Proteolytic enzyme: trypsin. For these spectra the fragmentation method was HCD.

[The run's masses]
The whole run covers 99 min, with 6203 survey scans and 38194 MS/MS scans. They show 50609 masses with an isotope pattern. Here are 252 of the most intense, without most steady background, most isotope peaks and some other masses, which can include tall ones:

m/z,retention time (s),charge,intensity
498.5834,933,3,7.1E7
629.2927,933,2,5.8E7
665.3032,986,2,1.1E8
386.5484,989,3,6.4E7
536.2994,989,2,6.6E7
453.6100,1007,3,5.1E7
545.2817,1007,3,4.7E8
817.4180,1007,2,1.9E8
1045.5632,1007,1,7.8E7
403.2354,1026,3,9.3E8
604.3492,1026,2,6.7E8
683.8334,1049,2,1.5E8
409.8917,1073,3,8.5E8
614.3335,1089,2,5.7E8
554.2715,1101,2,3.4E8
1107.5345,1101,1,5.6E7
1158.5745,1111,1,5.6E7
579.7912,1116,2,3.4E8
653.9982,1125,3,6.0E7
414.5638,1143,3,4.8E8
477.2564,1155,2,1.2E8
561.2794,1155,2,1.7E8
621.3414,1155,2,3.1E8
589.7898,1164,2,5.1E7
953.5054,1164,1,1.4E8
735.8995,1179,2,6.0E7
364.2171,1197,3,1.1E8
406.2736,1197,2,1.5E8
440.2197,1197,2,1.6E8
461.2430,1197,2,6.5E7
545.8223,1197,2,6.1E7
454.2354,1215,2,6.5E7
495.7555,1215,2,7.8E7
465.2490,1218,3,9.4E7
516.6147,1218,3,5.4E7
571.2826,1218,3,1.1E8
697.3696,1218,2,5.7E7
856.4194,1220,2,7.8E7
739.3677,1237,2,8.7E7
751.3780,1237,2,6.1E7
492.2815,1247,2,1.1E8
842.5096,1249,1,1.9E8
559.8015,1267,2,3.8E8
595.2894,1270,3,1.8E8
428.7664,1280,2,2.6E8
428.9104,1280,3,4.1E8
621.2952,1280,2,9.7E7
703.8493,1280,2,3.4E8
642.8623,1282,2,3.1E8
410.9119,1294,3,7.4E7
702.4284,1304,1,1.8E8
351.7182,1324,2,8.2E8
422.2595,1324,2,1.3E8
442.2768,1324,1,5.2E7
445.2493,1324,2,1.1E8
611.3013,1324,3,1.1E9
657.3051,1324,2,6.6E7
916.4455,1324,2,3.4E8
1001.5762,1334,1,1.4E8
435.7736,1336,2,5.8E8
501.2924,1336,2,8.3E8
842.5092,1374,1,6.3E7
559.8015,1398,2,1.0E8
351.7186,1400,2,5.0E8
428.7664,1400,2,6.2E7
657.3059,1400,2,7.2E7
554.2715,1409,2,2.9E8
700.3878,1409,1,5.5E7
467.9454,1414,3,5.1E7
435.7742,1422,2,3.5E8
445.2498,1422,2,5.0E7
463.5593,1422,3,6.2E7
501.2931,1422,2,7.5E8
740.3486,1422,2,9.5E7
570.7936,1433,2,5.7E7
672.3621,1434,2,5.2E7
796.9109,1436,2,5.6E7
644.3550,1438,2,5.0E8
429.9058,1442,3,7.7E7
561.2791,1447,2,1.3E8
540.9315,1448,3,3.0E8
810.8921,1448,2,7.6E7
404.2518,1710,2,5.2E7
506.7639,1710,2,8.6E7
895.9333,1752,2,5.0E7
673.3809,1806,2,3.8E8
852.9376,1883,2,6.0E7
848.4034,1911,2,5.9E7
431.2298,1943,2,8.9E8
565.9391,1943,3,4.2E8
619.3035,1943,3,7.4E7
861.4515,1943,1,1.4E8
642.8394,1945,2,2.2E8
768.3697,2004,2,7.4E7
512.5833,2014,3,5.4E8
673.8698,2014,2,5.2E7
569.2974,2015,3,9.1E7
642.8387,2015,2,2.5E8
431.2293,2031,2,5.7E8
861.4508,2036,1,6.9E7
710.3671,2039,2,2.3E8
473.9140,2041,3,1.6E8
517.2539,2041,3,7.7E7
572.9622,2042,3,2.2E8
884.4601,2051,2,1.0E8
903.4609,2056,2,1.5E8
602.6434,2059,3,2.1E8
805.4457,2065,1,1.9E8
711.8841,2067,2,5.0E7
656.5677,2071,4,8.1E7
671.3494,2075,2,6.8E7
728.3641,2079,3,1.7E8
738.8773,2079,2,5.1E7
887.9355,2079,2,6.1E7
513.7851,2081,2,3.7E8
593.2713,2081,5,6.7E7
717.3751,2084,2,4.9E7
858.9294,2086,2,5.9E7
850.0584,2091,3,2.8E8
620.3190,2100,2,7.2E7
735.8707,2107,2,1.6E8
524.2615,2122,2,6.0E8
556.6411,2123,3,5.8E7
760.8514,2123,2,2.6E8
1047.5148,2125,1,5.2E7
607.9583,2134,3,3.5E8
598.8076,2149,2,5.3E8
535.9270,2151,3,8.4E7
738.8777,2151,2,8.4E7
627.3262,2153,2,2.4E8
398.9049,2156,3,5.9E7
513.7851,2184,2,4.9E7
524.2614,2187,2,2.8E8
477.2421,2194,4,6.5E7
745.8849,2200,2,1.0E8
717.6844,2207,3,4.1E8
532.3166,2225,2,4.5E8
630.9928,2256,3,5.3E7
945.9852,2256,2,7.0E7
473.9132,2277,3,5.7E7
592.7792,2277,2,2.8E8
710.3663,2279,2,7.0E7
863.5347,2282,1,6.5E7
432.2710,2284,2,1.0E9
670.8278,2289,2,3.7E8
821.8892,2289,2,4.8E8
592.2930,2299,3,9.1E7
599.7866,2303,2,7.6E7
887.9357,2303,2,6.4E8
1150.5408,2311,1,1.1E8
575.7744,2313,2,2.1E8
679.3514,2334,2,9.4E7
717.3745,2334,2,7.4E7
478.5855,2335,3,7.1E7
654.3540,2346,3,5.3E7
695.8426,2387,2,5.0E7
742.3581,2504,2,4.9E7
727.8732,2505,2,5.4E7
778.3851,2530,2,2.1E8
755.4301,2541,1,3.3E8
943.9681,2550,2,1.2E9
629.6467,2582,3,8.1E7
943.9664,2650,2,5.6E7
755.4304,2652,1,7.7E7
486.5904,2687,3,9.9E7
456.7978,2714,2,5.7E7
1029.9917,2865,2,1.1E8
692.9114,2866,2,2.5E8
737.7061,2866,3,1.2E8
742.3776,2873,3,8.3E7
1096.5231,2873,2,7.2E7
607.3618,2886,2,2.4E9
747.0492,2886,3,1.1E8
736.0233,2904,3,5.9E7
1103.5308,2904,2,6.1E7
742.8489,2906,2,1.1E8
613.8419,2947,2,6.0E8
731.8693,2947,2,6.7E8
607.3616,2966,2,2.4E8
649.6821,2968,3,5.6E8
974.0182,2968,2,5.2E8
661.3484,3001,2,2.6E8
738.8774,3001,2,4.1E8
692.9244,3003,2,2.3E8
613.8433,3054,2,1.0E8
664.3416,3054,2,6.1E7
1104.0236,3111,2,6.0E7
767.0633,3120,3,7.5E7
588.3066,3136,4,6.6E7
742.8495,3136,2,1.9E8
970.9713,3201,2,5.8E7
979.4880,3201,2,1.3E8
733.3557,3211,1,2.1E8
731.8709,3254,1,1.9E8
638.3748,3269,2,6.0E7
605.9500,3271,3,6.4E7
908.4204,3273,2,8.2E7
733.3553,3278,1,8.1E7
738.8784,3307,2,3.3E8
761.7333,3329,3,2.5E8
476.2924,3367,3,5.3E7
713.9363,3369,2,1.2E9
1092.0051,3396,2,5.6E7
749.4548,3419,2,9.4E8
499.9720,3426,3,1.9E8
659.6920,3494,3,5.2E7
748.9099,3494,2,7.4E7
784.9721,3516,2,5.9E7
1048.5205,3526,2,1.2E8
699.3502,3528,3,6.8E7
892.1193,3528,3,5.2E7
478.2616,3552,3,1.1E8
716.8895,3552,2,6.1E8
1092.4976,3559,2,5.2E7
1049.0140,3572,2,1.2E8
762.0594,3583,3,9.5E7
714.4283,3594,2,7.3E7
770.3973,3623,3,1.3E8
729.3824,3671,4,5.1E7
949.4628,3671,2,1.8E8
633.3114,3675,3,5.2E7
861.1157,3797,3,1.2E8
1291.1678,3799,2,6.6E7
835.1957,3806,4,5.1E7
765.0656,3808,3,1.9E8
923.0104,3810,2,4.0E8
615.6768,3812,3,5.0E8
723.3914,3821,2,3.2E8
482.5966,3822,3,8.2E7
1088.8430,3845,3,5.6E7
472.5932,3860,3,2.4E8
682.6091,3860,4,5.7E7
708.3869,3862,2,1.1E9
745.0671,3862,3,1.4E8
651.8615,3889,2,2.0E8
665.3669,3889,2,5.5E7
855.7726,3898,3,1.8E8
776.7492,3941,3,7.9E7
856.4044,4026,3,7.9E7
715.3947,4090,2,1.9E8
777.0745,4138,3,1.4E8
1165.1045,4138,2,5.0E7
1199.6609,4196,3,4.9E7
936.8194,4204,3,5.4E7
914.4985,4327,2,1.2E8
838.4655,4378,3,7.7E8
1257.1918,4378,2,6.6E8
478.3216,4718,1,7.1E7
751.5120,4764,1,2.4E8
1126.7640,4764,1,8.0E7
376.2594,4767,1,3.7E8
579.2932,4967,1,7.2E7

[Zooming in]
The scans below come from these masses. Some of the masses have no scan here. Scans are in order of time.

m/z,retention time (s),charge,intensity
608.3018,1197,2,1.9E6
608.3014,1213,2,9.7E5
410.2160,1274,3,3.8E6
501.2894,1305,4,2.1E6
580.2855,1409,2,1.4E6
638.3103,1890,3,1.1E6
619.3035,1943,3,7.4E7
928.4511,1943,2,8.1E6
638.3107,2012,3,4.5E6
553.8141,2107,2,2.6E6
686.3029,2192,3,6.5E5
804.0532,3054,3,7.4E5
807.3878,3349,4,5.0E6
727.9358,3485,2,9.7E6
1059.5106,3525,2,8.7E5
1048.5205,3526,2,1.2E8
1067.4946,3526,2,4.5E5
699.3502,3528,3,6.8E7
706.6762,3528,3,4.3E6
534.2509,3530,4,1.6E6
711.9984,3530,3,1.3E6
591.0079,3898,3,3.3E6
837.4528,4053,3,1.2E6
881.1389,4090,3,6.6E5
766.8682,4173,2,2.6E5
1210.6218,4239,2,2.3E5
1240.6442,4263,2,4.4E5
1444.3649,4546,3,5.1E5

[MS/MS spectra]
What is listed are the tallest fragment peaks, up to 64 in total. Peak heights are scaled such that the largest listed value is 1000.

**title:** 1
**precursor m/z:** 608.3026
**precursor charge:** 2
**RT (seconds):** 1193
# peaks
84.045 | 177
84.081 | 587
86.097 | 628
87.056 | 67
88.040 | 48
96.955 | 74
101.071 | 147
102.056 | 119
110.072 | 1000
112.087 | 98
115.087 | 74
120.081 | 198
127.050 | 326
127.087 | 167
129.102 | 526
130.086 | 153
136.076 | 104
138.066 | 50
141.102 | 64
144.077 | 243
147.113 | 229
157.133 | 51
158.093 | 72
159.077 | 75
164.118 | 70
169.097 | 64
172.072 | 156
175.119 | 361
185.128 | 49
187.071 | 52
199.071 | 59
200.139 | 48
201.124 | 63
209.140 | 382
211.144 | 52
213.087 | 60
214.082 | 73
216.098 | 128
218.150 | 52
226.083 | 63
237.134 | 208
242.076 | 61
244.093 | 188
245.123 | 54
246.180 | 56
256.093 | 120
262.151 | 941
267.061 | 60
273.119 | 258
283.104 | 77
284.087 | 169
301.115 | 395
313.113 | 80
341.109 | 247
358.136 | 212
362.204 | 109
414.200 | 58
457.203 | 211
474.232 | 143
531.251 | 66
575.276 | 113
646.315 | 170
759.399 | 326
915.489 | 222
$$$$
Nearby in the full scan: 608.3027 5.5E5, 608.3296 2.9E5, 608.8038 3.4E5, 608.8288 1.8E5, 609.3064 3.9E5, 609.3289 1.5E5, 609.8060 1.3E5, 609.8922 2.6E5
Fragment ions: E-H2O immonium (84.045); L/I immonium (86.097); N immonium (87.056); D immonium (88.040); E immonium (102.056); R-NH3 immonium (112.087); a1 (144.077); internal LA-CO (157.133); y1-NH3 (158.093); internal EG-CO (159.077); b1 (172.072); y1 (175.119); internal LA (185.128); internal EG (187.071); internal PD (213.087); y2-NH3 (245.123); y2 (262.151); a2 (273.119); b2-H2O (283.104); b2-NH3 (284.087); b2 (301.115); b3-NH3 (341.109); b3 (358.136); b4 (457.203); y4 (474.232); y5 (575.276); y6 (646.315); y7 (759.399); y9 (915.489)
Best match: (+57.02)-NEGVLATPDSR
Confidence in the match: likely, 70%
Runners-up: NE(+57.02)GVLATPDSR (unlikely, 15%)
Positional isomers that this scan does not fully resolve.

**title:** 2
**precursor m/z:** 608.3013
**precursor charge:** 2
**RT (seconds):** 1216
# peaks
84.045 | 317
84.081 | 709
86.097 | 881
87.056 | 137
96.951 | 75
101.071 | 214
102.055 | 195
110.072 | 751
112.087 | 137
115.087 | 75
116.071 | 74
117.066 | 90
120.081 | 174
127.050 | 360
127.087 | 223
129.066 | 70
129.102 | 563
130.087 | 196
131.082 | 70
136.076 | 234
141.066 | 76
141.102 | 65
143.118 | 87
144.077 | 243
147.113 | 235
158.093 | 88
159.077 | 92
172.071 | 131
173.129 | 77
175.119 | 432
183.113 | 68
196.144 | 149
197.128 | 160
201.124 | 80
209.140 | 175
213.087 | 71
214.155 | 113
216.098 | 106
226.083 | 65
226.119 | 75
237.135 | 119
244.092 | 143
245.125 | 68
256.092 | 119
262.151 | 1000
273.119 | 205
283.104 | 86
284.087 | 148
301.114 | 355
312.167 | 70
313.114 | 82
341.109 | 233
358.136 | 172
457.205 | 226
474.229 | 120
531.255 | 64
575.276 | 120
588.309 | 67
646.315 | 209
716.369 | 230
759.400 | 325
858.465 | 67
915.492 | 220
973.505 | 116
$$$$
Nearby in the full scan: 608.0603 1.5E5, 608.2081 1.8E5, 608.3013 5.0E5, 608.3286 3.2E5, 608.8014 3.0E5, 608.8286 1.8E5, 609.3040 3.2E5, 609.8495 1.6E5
Fragment ions: E-H2O immonium (84.045); L/I immonium (86.097); N immonium (87.056); E immonium (102.055); R-NH3 immonium (112.087); a1 (144.077); y1-NH3 (158.093); b1 (172.071); y1 (175.119); internal PD (213.087); y2-NH3 (245.125); y2 (262.151); a2 (273.119); b2-H2O (283.104); b2-NH3 (284.087); b2 (301.114); b3-NH3 (341.109); b3 (358.136); b4 (457.205); y4 (474.229); y5 (575.276); y6 (646.315); y7 (759.400); y8 (858.465); y9 (915.492)
Best match: (+57.02)-NEGVLATPDSR
Confidence in the match: likely, 70%
Runners-up: NE(+57.02)GVLATPDSR (unlikely, 15%)
Positional isomers that this scan does not fully resolve.

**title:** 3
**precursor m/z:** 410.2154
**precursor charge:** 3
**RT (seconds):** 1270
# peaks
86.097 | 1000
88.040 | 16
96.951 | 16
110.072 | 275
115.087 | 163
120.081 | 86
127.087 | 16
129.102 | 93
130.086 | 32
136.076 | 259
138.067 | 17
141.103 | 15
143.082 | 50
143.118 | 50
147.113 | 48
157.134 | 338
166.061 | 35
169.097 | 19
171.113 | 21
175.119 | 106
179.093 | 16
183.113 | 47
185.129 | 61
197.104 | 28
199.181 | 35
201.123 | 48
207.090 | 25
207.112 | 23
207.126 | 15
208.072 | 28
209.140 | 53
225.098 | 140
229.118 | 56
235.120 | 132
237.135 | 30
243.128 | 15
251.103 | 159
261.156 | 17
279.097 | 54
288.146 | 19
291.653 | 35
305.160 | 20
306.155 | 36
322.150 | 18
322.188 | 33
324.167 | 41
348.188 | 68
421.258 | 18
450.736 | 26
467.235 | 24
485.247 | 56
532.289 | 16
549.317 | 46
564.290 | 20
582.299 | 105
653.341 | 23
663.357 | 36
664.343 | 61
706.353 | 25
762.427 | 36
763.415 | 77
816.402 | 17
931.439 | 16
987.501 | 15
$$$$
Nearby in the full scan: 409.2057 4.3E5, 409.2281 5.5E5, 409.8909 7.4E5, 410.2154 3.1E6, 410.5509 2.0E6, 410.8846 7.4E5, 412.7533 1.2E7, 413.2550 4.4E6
Fragment ions: L/I immonium (86.097); D immonium (88.040); H immonium (110.072); y1-H2O (129.102); y1-NH3 (130.086); Y immonium (136.076); internal AP-CO (141.103); y1 (147.113); a2 (157.134); internal AP (169.097); b2 (185.129); internal HS-CO (197.104); internal ID-CO (201.123); internal HS-H2O (207.090); internal PH-CO (207.126); internal HS (225.098); internal ID (229.118); internal PH (235.120); y4(2+) (243.128); internal DY-CO (251.103); y2 (261.156); internal DY (279.097); y5(2+) (291.653); internal APH (306.155); internal PHS (322.150); y3 (348.188); y4-H2O (467.235); y4 (485.247); y5-H2O (564.290); y5 (582.299); y6 (653.341); y7 (816.402)
Best match: ALIDYAPHSNK
Confidence in the match: confident, 99%

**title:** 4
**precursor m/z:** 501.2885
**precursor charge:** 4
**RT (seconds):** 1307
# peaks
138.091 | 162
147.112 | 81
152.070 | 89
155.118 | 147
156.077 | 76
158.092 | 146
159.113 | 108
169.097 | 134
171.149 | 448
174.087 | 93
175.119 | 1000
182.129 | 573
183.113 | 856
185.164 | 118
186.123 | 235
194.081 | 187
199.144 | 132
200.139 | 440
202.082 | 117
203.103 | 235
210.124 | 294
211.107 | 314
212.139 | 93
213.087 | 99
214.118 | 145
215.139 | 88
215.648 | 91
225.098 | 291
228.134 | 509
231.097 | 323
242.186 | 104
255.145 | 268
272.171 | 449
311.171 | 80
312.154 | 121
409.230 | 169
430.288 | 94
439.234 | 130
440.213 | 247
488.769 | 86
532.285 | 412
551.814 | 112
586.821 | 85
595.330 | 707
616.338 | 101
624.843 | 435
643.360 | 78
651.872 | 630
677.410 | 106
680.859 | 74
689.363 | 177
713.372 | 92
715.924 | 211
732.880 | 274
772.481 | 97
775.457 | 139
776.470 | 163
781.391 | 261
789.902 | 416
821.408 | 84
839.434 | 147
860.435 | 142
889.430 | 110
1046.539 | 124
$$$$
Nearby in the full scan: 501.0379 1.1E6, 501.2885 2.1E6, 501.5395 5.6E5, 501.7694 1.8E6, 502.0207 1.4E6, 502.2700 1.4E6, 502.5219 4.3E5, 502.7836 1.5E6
Fragment ions: y1-NH3 (158.092); y1 (175.119); a2 (200.139); internal TE-CO (203.103); b2-H2O (210.124); b2-NH3 (211.107); internal TE-H2O (213.087); b2 (228.134); internal TE (231.097); internal LK (242.186); y2-NH3 (255.145); y2 (272.171); b3-H2O (311.171); b3-NH3 (312.154); y3 (409.230); b4-H2O (440.213); y10(2+) (551.814); y11-NH3(2+) (586.821); y11(2+) (595.330); y12-NH3(2+) (643.360); y12(2+) (651.872); y13(2+) (715.924); y7 (775.457)
Best match: QVTELKLSGNRGPLVHPR via the M+1 peak
Confidence in the match: confident, 99%

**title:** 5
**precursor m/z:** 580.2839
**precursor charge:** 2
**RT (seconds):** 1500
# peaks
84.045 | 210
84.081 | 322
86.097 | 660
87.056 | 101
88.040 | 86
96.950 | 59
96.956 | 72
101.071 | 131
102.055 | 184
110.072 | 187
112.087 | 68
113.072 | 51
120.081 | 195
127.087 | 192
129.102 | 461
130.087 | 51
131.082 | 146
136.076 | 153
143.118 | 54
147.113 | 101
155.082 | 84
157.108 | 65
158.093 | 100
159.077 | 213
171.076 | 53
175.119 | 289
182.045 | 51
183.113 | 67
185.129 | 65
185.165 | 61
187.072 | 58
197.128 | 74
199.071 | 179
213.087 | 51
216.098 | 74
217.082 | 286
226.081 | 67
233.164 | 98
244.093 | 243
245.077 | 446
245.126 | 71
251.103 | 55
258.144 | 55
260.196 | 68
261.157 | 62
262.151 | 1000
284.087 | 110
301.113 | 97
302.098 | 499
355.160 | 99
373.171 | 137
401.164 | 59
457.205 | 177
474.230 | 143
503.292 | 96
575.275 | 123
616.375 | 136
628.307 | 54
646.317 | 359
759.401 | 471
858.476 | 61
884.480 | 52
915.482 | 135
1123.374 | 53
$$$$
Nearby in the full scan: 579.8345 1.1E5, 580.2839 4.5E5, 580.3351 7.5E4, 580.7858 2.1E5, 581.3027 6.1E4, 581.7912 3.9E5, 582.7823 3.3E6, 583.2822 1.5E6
Fragment ions: E-H2O immonium (84.045); L/I immonium (86.097); a1 (88.040); E immonium (102.055); R-NH3 immonium (112.087); y1-H2O (157.108); y1-NH3 (158.093); internal EG-CO (159.077); y1 (175.119); internal LA (185.129); internal EG (187.072); internal PD (213.087); a2 (217.082); b2 (245.077); y2-NH3 (245.126); y2 (262.151); b3-H2O (284.087); b3 (302.098); a4 (373.171); b4 (401.164); y4-NH3 (457.205); y4 (474.230); y5 (575.275); y6-H2O (628.307); y6 (646.317); y7 (759.401); y8 (858.476); y9 (915.482)
Best match: N(+0.98)EGVLATPDSR
Confidence in the match: confident, 98%

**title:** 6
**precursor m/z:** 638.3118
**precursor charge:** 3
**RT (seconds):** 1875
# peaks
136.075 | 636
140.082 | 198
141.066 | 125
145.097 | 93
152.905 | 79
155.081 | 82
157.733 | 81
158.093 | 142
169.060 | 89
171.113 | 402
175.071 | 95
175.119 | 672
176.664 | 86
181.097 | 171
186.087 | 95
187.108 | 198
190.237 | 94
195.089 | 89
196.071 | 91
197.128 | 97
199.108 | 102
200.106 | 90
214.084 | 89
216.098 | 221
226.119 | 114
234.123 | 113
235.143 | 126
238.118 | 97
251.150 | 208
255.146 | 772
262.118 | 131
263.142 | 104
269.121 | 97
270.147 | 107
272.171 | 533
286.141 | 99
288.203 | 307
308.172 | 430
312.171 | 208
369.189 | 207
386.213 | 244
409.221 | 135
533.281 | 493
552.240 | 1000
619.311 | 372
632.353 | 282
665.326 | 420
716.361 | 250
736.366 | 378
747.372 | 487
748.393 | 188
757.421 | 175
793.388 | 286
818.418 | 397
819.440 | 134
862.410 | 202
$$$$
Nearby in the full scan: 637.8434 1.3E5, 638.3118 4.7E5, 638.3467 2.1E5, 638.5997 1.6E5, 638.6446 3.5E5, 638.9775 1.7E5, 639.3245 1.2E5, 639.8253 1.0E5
Fragment ions: y1-NH3 (158.093); b1 (171.113); internal SS (175.071); y1 (175.119); internal SQ (216.098); internal FN-CO (234.123); y2-NH3 (255.146); internal FN (262.118); y2 (272.171); internal ADV (286.141); b2 (308.172); y3-NH3 (369.189); y3 (386.213); a3 (409.221); y4 (533.281); b4 (552.240); y5 (632.353); b5 (665.326); b6 (736.366); y6 (747.372); b7 (793.388); y7 (818.418); b8-H2O (862.410)
Best match: (+57.02)-LHEDLAGSSQADVFNPR
Confidence in the match: likely, 80%
Runners-up: LH(+57.02)EDLAGSSQADVFNPR (unlikely, 5%)
Positional isomers that this scan does not fully resolve.

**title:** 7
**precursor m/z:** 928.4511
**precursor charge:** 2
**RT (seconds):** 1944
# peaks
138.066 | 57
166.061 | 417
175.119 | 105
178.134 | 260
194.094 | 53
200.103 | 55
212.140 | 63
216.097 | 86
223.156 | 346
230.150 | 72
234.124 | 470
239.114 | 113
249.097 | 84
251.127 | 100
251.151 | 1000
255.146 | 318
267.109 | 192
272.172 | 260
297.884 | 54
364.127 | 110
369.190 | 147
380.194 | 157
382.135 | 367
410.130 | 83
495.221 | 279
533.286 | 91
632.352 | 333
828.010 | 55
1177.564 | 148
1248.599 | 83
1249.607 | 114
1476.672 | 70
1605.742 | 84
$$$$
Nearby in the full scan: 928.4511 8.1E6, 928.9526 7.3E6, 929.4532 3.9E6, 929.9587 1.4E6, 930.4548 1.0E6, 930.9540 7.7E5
Fragment ions: y1 (175.119); internal QA (200.103); internal SQ (216.097); a2 (223.156); internal HE-CO (239.114); internal HE-H2O (249.097); b2 (251.151); y2-NH3 (255.146); internal HE (267.109); y2 (272.172); internal HED-H2O (364.127); y3-NH3 (369.190); b3 (380.194); internal HED (382.135); b4 (495.221); y4 (533.286); y5 (632.352); y11 (1177.564); y12 (1248.599); y12 iso1 (1249.607); y15 (1605.742)
Best match: LHEDLAGSSQADVFNPR
Confidence in the match: confident, 99%

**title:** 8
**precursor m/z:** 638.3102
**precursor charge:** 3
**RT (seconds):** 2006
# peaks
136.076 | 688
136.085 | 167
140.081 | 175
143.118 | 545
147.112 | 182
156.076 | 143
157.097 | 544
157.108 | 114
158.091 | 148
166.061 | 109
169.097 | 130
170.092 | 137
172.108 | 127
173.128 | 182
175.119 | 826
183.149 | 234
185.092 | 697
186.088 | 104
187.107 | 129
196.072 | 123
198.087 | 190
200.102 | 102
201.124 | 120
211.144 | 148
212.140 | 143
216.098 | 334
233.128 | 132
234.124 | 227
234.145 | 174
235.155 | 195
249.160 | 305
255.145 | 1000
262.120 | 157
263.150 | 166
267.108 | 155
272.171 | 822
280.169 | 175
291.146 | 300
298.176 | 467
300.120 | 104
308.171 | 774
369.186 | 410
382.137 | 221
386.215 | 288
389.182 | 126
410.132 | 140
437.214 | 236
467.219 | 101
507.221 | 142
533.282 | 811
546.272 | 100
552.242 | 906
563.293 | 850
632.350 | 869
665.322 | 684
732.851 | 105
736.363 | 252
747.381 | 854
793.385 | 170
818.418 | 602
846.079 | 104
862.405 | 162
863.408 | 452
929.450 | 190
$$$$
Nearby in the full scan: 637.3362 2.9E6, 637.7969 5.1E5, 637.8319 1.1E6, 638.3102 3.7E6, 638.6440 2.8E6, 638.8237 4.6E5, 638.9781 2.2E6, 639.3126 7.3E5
Fragment ions: a1 (143.118); y1-H2O (157.108); y1-NH3 (158.091); internal QA-CO (172.108); y1 (175.119); internal SQ-H2O (198.087); internal QA (200.102); internal SQ (216.098); internal FN-CO (234.124); y2-NH3 (255.145); internal FN (262.120); internal HE (267.108); y2 (272.171); b2 (308.171); y3-NH3 (369.186); internal HED (382.137); y3 (386.215); b3 (437.214); y4 (533.282); b4 (552.242); y5 (632.350); b5 (665.322); b6 (736.363); y6 (747.381); b7 (793.385); y7 (818.418); b8-H2O (862.405); y8-NH3 (929.450)
Best match: (+57.02)-LHEDLAGSSQADVFNPR
Confidence in the match: possible, 50%
Runners-up: LH(+57.02)EDLAGSSQADVFNPR (unlikely, 25%)
Positional isomers that this scan does not fully resolve.

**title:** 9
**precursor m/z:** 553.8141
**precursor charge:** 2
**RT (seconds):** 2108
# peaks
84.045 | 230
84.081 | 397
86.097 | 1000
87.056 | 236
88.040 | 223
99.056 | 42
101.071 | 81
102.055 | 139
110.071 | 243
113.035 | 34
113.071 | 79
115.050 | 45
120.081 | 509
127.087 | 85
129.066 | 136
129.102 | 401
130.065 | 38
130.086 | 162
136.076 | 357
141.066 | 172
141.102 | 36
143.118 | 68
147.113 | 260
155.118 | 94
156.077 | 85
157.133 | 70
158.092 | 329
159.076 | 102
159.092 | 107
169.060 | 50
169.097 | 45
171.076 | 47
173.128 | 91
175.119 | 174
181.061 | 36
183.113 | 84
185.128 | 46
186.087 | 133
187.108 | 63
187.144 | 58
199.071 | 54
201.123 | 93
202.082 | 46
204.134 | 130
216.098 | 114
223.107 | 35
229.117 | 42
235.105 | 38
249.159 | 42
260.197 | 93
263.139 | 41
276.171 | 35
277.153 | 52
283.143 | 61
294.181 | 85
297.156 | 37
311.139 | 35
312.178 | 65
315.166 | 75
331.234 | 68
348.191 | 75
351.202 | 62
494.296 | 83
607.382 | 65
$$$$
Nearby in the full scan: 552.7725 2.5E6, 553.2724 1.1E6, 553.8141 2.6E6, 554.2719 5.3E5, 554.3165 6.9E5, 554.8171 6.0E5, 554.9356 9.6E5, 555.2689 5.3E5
Fragment ions: K-NH3 immonium (84.081); L/I immonium (86.097); a1 (87.056); y1-H2O (129.102); y1-NH3 (130.086); Y immonium (136.076); y1 (147.113); a2 (158.092); b2-NH3 (169.060); b2 (186.087); y2 (260.197); internal NSI-H2O (297.156); internal NSI (315.166); y3 (331.234); internal IYA (348.191); y4 (494.296); y5 (607.382)
Best match: NANSIIYALK
Confidence in the match: possible, 45%
Runners-up: NANSILYALK (possible, 45%)
The I/L forms fit the peaks equally well.

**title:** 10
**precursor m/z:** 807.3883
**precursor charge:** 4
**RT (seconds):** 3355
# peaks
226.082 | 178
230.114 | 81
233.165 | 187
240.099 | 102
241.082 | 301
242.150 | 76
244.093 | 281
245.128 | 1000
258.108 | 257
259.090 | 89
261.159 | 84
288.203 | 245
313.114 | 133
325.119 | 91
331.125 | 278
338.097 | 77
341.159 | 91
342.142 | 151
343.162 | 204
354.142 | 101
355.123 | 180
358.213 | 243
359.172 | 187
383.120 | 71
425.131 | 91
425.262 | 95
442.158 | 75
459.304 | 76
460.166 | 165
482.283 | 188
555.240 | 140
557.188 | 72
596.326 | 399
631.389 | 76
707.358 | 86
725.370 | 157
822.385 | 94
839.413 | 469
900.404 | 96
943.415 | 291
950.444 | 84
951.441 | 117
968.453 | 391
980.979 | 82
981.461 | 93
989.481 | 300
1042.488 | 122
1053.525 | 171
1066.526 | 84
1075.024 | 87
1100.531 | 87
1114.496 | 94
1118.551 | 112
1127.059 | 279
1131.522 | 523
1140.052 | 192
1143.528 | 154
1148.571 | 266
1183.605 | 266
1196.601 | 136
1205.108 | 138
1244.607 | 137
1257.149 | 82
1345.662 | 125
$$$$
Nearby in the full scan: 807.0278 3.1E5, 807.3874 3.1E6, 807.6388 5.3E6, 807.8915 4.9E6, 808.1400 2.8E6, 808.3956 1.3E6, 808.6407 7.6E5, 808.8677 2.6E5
Fragment ions: internal QT (230.114); internal FI-CO (233.165); internal QE-H2O (240.099); internal DQ (244.093); internal PF (245.128); internal QE (258.108); internal FI (261.159); y2 (288.203); b3-H2O (313.114); b3 (331.125); internal PFI (358.213); internal NPF (359.172); y3 (425.262); b4-H2O (442.158); b4 (460.166); y4 (482.283); b5-NH3 (557.188); y5 (596.326); y6-H2O (707.358); y6 (725.370); y7-NH3 (822.385); y7 (839.413); y8-H2O (950.444); y8 (968.453); y16(2+) (989.481); y17-NH3(2+) (1066.526); y17(2+) (1075.024); y9-NH3 (1114.496); y9 (1131.522); y18-NH3(2+) (1140.052); y18(2+) (1148.571); y19-NH3(2+) (1196.601); y19(2+) (1205.108); y10 (1244.607); y11 (1345.662)
Best match: SDQENPFIFK(+43.01)SNRFQTLYENENGHIR
Confidence in the match: probable, 90%

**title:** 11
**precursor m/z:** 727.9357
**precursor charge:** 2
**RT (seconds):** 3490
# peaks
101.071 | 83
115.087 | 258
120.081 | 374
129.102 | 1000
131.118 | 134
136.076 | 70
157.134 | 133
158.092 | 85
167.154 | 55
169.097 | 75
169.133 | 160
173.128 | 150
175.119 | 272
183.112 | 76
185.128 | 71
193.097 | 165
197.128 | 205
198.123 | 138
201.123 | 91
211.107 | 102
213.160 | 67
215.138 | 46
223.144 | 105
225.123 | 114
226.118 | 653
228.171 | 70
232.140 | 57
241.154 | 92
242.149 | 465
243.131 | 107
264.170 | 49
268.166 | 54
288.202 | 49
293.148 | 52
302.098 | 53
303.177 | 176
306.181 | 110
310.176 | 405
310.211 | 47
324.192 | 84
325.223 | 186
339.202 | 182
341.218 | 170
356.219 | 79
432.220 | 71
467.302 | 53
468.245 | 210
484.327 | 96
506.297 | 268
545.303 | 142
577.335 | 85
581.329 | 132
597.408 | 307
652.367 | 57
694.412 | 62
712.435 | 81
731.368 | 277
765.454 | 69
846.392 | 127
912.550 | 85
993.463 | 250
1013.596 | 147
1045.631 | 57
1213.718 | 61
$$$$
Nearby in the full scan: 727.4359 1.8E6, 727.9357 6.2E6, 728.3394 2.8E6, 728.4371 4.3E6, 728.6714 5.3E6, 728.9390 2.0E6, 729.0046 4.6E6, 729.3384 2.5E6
Fragment ions: Q immonium (101.071); Y immonium (136.076); a2 (157.134); b2 (185.128); b3-H2O (264.170); y2-NH3 (293.148); y2 (310.176); y4 (506.297); y5 (577.335); b6 (652.367); b7 (765.454); y9 (1045.631)
Best match: LAPQLEILAPVKY
Confidence in the match: probable, 90%

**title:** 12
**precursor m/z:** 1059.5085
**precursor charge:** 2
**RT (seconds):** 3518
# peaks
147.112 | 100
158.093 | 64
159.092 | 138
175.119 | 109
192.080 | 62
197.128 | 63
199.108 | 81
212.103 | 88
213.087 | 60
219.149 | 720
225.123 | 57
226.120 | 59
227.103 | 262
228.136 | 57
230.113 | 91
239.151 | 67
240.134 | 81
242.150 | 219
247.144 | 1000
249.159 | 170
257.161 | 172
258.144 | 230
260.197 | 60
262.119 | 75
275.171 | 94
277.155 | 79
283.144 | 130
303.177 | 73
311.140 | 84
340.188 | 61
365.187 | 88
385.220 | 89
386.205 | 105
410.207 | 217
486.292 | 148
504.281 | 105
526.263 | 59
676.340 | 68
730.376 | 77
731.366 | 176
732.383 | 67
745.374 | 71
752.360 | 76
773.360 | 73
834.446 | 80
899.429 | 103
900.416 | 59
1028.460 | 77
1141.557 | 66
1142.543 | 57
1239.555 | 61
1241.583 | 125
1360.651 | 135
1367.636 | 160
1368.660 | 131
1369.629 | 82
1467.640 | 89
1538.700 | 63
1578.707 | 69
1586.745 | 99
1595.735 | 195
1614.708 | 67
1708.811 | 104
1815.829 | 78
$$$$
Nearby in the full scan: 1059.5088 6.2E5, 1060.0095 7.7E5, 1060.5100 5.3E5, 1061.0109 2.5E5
Fragment ions: y1 (147.112); internal PE-CO (199.108); internal NP (212.103); a2 (219.149); internal PE (227.103); internal LGG (228.136); internal TQ (230.113); b2 (247.144); internal YL-CO (249.159); y2-H2O (257.161); y2-NH3 (258.144); y2 (275.171); internal YL (277.155); internal FY-CO (283.144); internal FY (311.140); internal PEI (340.188); y3-H2O (385.220); y3-NH3 (386.205); b3 (410.207); y4 (504.281); y6 (752.360); y7 (899.429); y8 (1028.460); y9 (1141.557); y11 (1367.636); y13 (1538.700); y14-NH3 (1578.707); y14 (1595.735); y15 (1708.811)
Best match: VFYLGGNPEIEFPETQQK + a sodium ion in place of a proton (+21.982 Da) (site open)
Confidence in the match: probable, 90%

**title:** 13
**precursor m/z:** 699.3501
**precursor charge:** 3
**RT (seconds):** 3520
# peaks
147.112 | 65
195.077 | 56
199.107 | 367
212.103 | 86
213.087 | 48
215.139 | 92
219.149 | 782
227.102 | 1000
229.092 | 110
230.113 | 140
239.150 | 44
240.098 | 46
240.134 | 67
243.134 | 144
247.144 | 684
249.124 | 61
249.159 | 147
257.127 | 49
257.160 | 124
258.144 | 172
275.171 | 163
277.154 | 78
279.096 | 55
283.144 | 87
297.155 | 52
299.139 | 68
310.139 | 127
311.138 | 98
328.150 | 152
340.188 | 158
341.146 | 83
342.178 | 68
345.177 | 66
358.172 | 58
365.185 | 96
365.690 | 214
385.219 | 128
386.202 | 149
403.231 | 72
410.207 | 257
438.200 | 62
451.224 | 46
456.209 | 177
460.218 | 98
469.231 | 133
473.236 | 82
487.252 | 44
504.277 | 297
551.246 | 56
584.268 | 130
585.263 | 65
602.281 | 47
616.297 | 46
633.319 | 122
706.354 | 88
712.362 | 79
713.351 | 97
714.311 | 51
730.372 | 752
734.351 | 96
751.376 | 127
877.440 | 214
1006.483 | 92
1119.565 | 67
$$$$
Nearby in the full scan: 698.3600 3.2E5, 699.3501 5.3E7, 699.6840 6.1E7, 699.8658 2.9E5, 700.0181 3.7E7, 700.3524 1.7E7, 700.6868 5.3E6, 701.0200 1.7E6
Against scan 12, the neutral mass is about 21.97 Da lighter. Shared peaks include that scan's b2, b3, y1, y2 and y4. Moved by the same mass: scan 12's y6 to 730.372, y7 to 877.440, y8 to 1006.483, y9 to 1119.565.
Fragment ions: y1 (147.112); internal PE-CO (199.107); internal NP (212.103); internal EI-CO (215.139); a2 (219.149); internal PE (227.102); internal GGN (229.092); internal TQ (230.113); internal EI (243.134); b2 (247.144); internal YL-CO (249.159); y2-H2O (257.160); y2-NH3 (258.144); y2 (275.171); internal YL (277.154); internal FY-CO (283.144); internal PET-H2O (310.139); internal FY (311.138); internal PET (328.150); internal PEI (340.188); internal NPE (341.146); internal LGGN (342.178); internal TQQ (358.172); y6(2+) (365.690); y3-H2O (385.219); y3-NH3 (386.202); y3 (403.231); b3 (410.207); internal PETQ (456.209); internal PEIE (469.231); y4-NH3 (487.252); y4 (504.277); internal PETQQ (584.268); y5-NH3 (616.297); y5 (633.319); y6-H2O (712.362); y6-NH3 (713.351); y6 (730.372); b7-NH3 (734.351); b7 (751.376); y7 (877.440); y8 (1006.483); y9 (1119.565)
Best match: VFYLGGNPEIEFPETQQK
Confidence in the match: confident, 99%

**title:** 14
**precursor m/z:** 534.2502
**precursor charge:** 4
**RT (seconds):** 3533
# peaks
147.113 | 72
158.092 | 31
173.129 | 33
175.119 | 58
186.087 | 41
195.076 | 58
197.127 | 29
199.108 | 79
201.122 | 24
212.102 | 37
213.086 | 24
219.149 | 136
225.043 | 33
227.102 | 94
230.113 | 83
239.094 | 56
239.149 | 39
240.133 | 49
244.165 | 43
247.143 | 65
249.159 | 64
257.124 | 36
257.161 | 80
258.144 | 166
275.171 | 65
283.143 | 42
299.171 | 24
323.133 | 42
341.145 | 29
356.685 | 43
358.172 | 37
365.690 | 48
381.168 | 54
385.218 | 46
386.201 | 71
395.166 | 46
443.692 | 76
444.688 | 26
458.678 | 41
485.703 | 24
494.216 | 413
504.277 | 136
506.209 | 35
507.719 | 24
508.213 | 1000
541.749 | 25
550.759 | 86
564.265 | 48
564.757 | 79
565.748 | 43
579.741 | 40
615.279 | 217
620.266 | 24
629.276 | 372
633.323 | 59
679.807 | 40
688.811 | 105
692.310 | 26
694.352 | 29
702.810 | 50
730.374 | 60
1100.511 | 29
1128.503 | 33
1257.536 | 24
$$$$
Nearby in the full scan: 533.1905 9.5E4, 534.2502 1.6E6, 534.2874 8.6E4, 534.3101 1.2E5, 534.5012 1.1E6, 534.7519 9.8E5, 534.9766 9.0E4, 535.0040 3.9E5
Against scan 13, the neutral mass is about 37.94 Da heavier. The peaks in common include scan 13's b2, y1, y2, y4, y5, y6 and y6(2+).
Fragment ions: y1 (147.113); a2 (219.149); b2 (247.143); y2-H2O (257.161); y2-NH3 (258.144); y2 (275.171); y6-H2O(2+) (356.685); y6(2+) (365.690); y3-H2O (385.218); y3-NH3 (386.201); y4 (504.277); y5 (633.323); y11(2+) (692.310); y6 (730.374); a10 (1100.511); b10 (1128.503); b11 (1257.536)
Best match: VFYLGGNPEIEFPETQQK with a calcium ion in place of two protons (+37.947 Da) (unlocalised)
Confidence in the match: probable, 90%

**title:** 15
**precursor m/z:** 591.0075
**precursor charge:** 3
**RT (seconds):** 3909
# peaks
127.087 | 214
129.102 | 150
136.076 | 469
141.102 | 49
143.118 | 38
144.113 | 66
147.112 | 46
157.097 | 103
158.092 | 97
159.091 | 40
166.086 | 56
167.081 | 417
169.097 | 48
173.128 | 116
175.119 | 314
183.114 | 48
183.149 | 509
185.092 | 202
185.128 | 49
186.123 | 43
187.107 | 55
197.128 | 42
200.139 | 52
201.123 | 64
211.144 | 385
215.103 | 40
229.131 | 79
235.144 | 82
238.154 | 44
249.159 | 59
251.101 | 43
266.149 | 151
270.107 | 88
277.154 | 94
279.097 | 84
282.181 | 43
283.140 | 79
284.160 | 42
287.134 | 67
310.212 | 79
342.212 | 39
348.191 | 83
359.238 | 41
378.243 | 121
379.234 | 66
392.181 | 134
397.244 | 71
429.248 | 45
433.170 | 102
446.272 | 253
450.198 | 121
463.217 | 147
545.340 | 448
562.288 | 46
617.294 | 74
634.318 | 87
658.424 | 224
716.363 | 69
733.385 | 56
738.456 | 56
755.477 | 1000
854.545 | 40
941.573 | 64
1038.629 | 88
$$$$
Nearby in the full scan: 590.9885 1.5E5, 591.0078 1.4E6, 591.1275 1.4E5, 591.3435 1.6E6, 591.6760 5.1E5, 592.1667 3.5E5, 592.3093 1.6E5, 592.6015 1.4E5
Fragment ions: Y immonium (136.076); a1 (144.113); internal PS-CO (157.097); y1-NH3 (158.092); internal PS-H2O (167.081); internal SV-H2O (169.097); internal SL-CO (173.128); y1 (175.119); internal SL-H2O (183.114); internal PL-CO (183.149); internal PS (185.092); internal LA (185.128); internal SV (187.107); internal VP (197.128); internal SL (201.123); internal PL (211.144); y2-NH3 (229.131); internal YL-CO (249.159); internal DY-CO (251.101); internal VPS-H2O (266.149); b2-NH3 (270.107); internal YL (277.154); internal DY (279.097); internal VPS (284.160); b2 (287.134); internal VPL (310.212); y3-NH3 (342.212); internal YLA (348.191); y3 (359.238); y7(2+) (378.243); internal DYL (392.181); internal SVPL (397.244); y4-NH3 (429.248); b3-NH3 (433.170); y4 (446.272); b3 (450.198); internal DYLA (463.217); y5 (545.340); b5-NH3 (617.294); b5 (634.318); y6 (658.424); b6-NH3 (716.363); b6 (733.385); y7-NH3 (738.456); y7 (755.477); y8 (854.545); y9 (941.573); y10 (1038.629)
Best match: (+43.01)-KDYLAVPSVPLVSLAR
Confidence in the match: possible, 45%
Runners-up: K(+43.01)DYLAVPSVPLVSLAR (possible, 40%)
Positional isomers that this scan does not fully resolve.

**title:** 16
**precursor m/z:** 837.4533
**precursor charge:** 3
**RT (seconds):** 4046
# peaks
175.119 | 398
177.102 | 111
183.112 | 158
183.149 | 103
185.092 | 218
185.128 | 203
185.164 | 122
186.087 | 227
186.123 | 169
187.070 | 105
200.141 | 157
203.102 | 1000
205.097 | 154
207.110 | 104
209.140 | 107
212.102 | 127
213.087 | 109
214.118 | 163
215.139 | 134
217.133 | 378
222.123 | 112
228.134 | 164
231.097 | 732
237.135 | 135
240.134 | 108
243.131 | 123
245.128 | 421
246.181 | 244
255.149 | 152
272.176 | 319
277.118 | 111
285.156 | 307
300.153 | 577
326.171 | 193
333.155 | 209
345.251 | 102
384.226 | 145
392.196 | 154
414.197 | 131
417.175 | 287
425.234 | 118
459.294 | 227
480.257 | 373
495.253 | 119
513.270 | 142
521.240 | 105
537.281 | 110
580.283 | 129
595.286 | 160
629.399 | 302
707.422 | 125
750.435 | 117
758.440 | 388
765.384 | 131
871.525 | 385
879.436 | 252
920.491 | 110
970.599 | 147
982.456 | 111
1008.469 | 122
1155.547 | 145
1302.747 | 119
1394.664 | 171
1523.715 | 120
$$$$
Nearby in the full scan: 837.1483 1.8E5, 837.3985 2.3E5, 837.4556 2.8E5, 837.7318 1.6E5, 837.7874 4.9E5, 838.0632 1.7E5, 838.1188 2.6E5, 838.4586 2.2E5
Fragment ions: a2 (203.102); b2-H2O (213.087); b2 (231.097); y2 (246.181); internal GQV (285.156); internal IEG (300.153); internal FGQ (333.155); y3 (345.251); internal GLNV (384.226); internal EGLN (414.197); b3 (417.175); y4 (459.294); y6 (629.399); y7 (758.440); y8 (871.525); y9 (970.599); y12 (1302.747); b12-H2O (1394.664); b13-NH3 (1523.715)
Best match: TEWLDGK(+43.01)HVVFGQVIEGLNVVK
Confidence in the match: possible, 40%

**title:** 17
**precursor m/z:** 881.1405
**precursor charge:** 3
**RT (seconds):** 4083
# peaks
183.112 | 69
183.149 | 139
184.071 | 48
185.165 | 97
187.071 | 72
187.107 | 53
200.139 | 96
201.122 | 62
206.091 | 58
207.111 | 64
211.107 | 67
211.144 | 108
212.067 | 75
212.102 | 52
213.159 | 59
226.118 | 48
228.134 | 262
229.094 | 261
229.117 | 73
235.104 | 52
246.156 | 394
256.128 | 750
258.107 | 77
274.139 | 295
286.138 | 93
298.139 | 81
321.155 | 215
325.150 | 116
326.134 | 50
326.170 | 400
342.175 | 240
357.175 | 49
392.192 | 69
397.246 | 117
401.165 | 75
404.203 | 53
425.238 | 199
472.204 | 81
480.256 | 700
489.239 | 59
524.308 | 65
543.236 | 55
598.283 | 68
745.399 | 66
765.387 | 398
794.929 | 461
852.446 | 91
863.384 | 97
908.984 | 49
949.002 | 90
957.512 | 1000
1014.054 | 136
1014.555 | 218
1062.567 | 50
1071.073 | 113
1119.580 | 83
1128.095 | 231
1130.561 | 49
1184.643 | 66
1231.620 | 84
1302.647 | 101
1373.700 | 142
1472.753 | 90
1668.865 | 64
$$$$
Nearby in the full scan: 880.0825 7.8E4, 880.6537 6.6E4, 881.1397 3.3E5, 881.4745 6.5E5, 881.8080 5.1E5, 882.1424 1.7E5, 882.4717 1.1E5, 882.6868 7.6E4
Fragment ions: internal LP-CO (183.149); internal VI-CO (185.165); internal SV (187.107); internal IN-CO (200.139); internal LD-CO (201.122); internal LP (211.144); internal VI (213.159); internal IN (228.134); internal NN (229.094); internal LD (229.117); y2 (246.156); b3-H2O (256.128); b3 (274.139); internal PLD (326.170); internal INN (342.175); internal PLDV (425.238); y4 (489.239); internal PLDVV (524.308); b6-NH3 (598.283); y13(2+) (745.399); y14(2+) (794.929); y15(2+) (852.446); y16(2+) (908.984); y17-NH3(2+) (949.002); y17(2+) (957.512); y18(2+) (1014.054); y18(2+) iso1 (1014.555); y19-NH3(2+) (1062.567); y19(2+) (1071.073); y20-NH3(2+) (1119.580); y20(2+) (1128.095); y9-NH3 (1130.561); y21(2+) (1184.643); y10-NH3 (1231.620); y11-NH3 (1302.647); y12-NH3 (1373.700); y13-NH3 (1472.753)
Best match: SSVINNLPLDVVAATFNLQRNEAR
Confidence in the match: probable, 90%

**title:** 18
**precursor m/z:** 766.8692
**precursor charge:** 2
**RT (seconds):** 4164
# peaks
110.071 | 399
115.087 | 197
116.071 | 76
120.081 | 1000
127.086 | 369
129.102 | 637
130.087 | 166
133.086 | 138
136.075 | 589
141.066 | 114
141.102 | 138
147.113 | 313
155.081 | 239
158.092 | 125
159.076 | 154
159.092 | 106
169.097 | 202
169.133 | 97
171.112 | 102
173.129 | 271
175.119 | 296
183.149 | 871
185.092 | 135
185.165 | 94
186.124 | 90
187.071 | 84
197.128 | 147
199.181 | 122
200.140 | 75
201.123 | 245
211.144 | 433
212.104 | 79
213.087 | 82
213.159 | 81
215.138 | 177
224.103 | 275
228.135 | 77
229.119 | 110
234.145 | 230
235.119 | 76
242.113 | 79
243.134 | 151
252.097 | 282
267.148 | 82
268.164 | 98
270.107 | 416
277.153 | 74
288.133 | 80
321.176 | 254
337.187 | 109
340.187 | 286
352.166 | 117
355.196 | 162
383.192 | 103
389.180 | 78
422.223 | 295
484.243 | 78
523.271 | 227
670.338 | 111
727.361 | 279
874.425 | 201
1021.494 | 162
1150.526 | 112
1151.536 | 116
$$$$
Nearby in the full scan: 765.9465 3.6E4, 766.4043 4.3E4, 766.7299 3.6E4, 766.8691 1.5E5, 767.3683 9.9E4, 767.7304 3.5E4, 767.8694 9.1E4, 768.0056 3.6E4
Fragment ions: F immonium (120.081); y1-H2O (129.102); y1-NH3 (130.087); y1 (147.113); y2 (234.145); a3 (242.113); b3-H2O (252.097); internal GPL (268.164); b3 (270.107); y3 (321.176); internal PLE (340.187); internal FFG (352.166); a4 (355.196); b4 (383.192); y4 (422.223); y5 (523.271); y6 (670.338); y7 (727.361); y8 (874.425); y9 (1021.494); y10 (1150.526); y10 iso1 (1151.536)
Best match: N(+0.98)GPLEFFGFTTSSK
Confidence in the match: confident, 98%

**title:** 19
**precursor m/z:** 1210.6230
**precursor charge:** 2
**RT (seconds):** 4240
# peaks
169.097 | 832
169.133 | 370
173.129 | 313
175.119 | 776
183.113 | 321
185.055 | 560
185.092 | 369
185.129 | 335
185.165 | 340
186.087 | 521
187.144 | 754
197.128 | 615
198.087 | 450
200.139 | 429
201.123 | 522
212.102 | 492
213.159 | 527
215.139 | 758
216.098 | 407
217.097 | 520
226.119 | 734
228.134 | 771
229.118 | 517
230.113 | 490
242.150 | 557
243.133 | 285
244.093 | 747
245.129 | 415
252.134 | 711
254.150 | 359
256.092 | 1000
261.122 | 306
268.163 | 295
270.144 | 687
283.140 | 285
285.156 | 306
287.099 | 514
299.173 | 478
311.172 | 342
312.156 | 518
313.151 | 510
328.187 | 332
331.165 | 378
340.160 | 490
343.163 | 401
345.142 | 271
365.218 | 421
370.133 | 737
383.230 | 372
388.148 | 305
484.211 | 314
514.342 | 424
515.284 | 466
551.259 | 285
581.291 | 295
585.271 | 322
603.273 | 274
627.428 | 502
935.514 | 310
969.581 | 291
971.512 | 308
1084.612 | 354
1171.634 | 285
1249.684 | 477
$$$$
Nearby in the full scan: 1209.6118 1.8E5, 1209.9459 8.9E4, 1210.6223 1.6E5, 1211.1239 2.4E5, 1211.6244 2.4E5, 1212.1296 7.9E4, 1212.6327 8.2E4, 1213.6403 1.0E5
Fragment ions: y1 (175.119); a2 (197.128); b5 (581.291); y12 (1249.684)
Best match: (-17.03)-QLLNETNEFVGDKVAYALSLGR
Confidence in the match: possible, 60%

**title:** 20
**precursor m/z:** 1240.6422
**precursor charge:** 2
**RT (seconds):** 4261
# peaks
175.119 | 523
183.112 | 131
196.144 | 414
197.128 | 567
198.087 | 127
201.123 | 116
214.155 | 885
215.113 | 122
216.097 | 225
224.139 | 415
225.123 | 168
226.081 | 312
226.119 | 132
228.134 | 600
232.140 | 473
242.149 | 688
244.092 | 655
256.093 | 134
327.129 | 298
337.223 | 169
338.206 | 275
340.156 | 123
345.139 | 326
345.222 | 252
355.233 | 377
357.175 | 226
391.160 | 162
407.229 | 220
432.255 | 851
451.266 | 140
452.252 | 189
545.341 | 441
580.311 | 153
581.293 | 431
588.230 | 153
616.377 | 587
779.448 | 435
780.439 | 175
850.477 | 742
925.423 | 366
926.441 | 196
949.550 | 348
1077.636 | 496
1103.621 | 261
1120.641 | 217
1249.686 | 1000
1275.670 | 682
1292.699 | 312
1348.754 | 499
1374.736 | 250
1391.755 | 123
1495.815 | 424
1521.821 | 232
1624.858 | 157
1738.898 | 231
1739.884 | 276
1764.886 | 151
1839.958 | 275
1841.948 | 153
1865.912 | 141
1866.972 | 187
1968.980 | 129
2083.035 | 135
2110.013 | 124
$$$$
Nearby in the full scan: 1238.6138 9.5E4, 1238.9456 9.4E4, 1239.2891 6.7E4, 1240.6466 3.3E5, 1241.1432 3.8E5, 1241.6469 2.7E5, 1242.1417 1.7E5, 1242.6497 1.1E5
Fragment ions: no ion series assigned
Best match: no confident match

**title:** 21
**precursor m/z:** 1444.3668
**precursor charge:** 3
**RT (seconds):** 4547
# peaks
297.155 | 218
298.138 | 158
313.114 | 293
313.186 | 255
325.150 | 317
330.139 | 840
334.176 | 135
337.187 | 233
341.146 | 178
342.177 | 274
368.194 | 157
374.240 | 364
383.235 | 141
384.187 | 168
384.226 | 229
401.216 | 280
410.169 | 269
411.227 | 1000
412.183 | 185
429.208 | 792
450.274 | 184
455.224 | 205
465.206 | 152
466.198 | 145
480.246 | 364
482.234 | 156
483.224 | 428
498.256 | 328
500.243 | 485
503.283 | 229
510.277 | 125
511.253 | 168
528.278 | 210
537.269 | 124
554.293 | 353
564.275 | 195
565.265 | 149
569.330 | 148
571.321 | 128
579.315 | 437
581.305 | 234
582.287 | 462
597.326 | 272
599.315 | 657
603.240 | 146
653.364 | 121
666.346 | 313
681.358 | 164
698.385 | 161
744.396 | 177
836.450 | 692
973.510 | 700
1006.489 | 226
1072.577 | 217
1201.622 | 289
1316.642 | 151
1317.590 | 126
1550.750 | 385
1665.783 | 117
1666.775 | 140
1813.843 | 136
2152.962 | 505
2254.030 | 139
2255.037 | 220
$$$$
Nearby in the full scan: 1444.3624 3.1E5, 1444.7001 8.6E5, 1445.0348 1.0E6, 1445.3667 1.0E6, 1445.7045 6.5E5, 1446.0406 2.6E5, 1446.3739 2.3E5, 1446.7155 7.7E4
Fragment ions: internal NVV (313.186); internal SQN (330.139); internal SVF (334.176); internal PNE (341.146); internal QNV (342.177); b4-H2O (368.194); y4 (374.240); internal FFD (410.169); internal PALE (411.227); internal VSQN (429.208); b5-H2O (482.234); b5-NH3 (483.224); internal PALES (498.256); b5 (500.243); y5 (503.283); y10-NH3(2+) (528.278); a6 (571.321); b6-H2O (581.305); b6-NH3 (582.287); internal PALESV (597.326); b6 (599.315); internal PNEFD (603.240); y6 (666.346); b7-NH3 (681.358); b7 (698.385); y8 (836.450); y9 (973.510); y10 (1072.577); y11 (1201.622); y12 (1316.642); y14 (1550.750); y15 (1665.783); y15 iso1 (1666.775); y20 (2254.030); y20 iso1 (2255.037)
Best match: AVSQNVVPALESVFFDLNFTPNEFDSFDEVHGLYEGGIK
Confidence in the match: probable, 90%

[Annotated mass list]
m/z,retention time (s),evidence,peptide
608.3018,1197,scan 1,(+57.02)-NEGVLATPDSR (site uncertain)
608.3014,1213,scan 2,(+57.02)-NEGVLATPDSR (site uncertain)
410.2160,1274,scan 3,ALIDYAPHSNK
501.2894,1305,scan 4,QVTELKLSGNRGPLVHPR via the M+1 peak
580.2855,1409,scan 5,N(+0.98)EGVLATPDSR
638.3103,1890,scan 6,(+57.02)-LHEDLAGSSQADVFNPR (site uncertain)
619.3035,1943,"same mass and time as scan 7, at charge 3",LHEDLAGSSQADVFNPR
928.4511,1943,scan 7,LHEDLAGSSQADVFNPR
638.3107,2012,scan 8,(+57.02)-LHEDLAGSSQADVFNPR (only a guess)
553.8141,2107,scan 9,NANSIIYALK (I or L uncertain)
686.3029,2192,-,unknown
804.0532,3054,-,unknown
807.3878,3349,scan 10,SDQENPFIFK(+43.01)SNRFQTLYENENGHIR
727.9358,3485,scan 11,LAPQLEILAPVKY
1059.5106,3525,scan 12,VFYLGGNPEIEFPETQQK with a sodium ion in place of a proton (+21.982 Da) (unlocalised)
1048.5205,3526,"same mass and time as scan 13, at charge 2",VFYLGGNPEIEFPETQQK
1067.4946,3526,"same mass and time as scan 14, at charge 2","VFYLGGNPEIEFPETQQK, carrying a calcium ion in place of two protons (+37.947 Da) at an undetermined site"
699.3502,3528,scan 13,VFYLGGNPEIEFPETQQK
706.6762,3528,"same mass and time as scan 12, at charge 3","VFYLGGNPEIEFPETQQK plus a sodium ion in place of a proton (+21.982 Da), site not determined"
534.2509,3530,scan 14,VFYLGGNPEIEFPETQQK with a calcium ion in place of two protons (+37.947 Da); the site is not settled
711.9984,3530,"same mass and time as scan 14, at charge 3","VFYLGGNPEIEFPETQQK, carrying a calcium ion in place of two protons (+37.947 Da) at an undetermined site"
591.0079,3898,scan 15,(+43.01)-KDYLAVPSVPLVSLAR (site uncertain)
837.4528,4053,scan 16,TEWLDGK(+43.01)HVVFGQVIEGLNVVK (only a guess)
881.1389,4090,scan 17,SSVINNLPLDVVAATFNLQRNEAR
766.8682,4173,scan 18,N(+0.98)GPLEFFGFTTSSK
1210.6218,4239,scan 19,(-17.03)-QLLNETNEFVGDKVAYALSLGR (uncertain)
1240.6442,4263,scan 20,unknown
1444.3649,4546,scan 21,AVSQNVVPALESVFFDLNFTPNEFDSFDEVHGLYEGGIK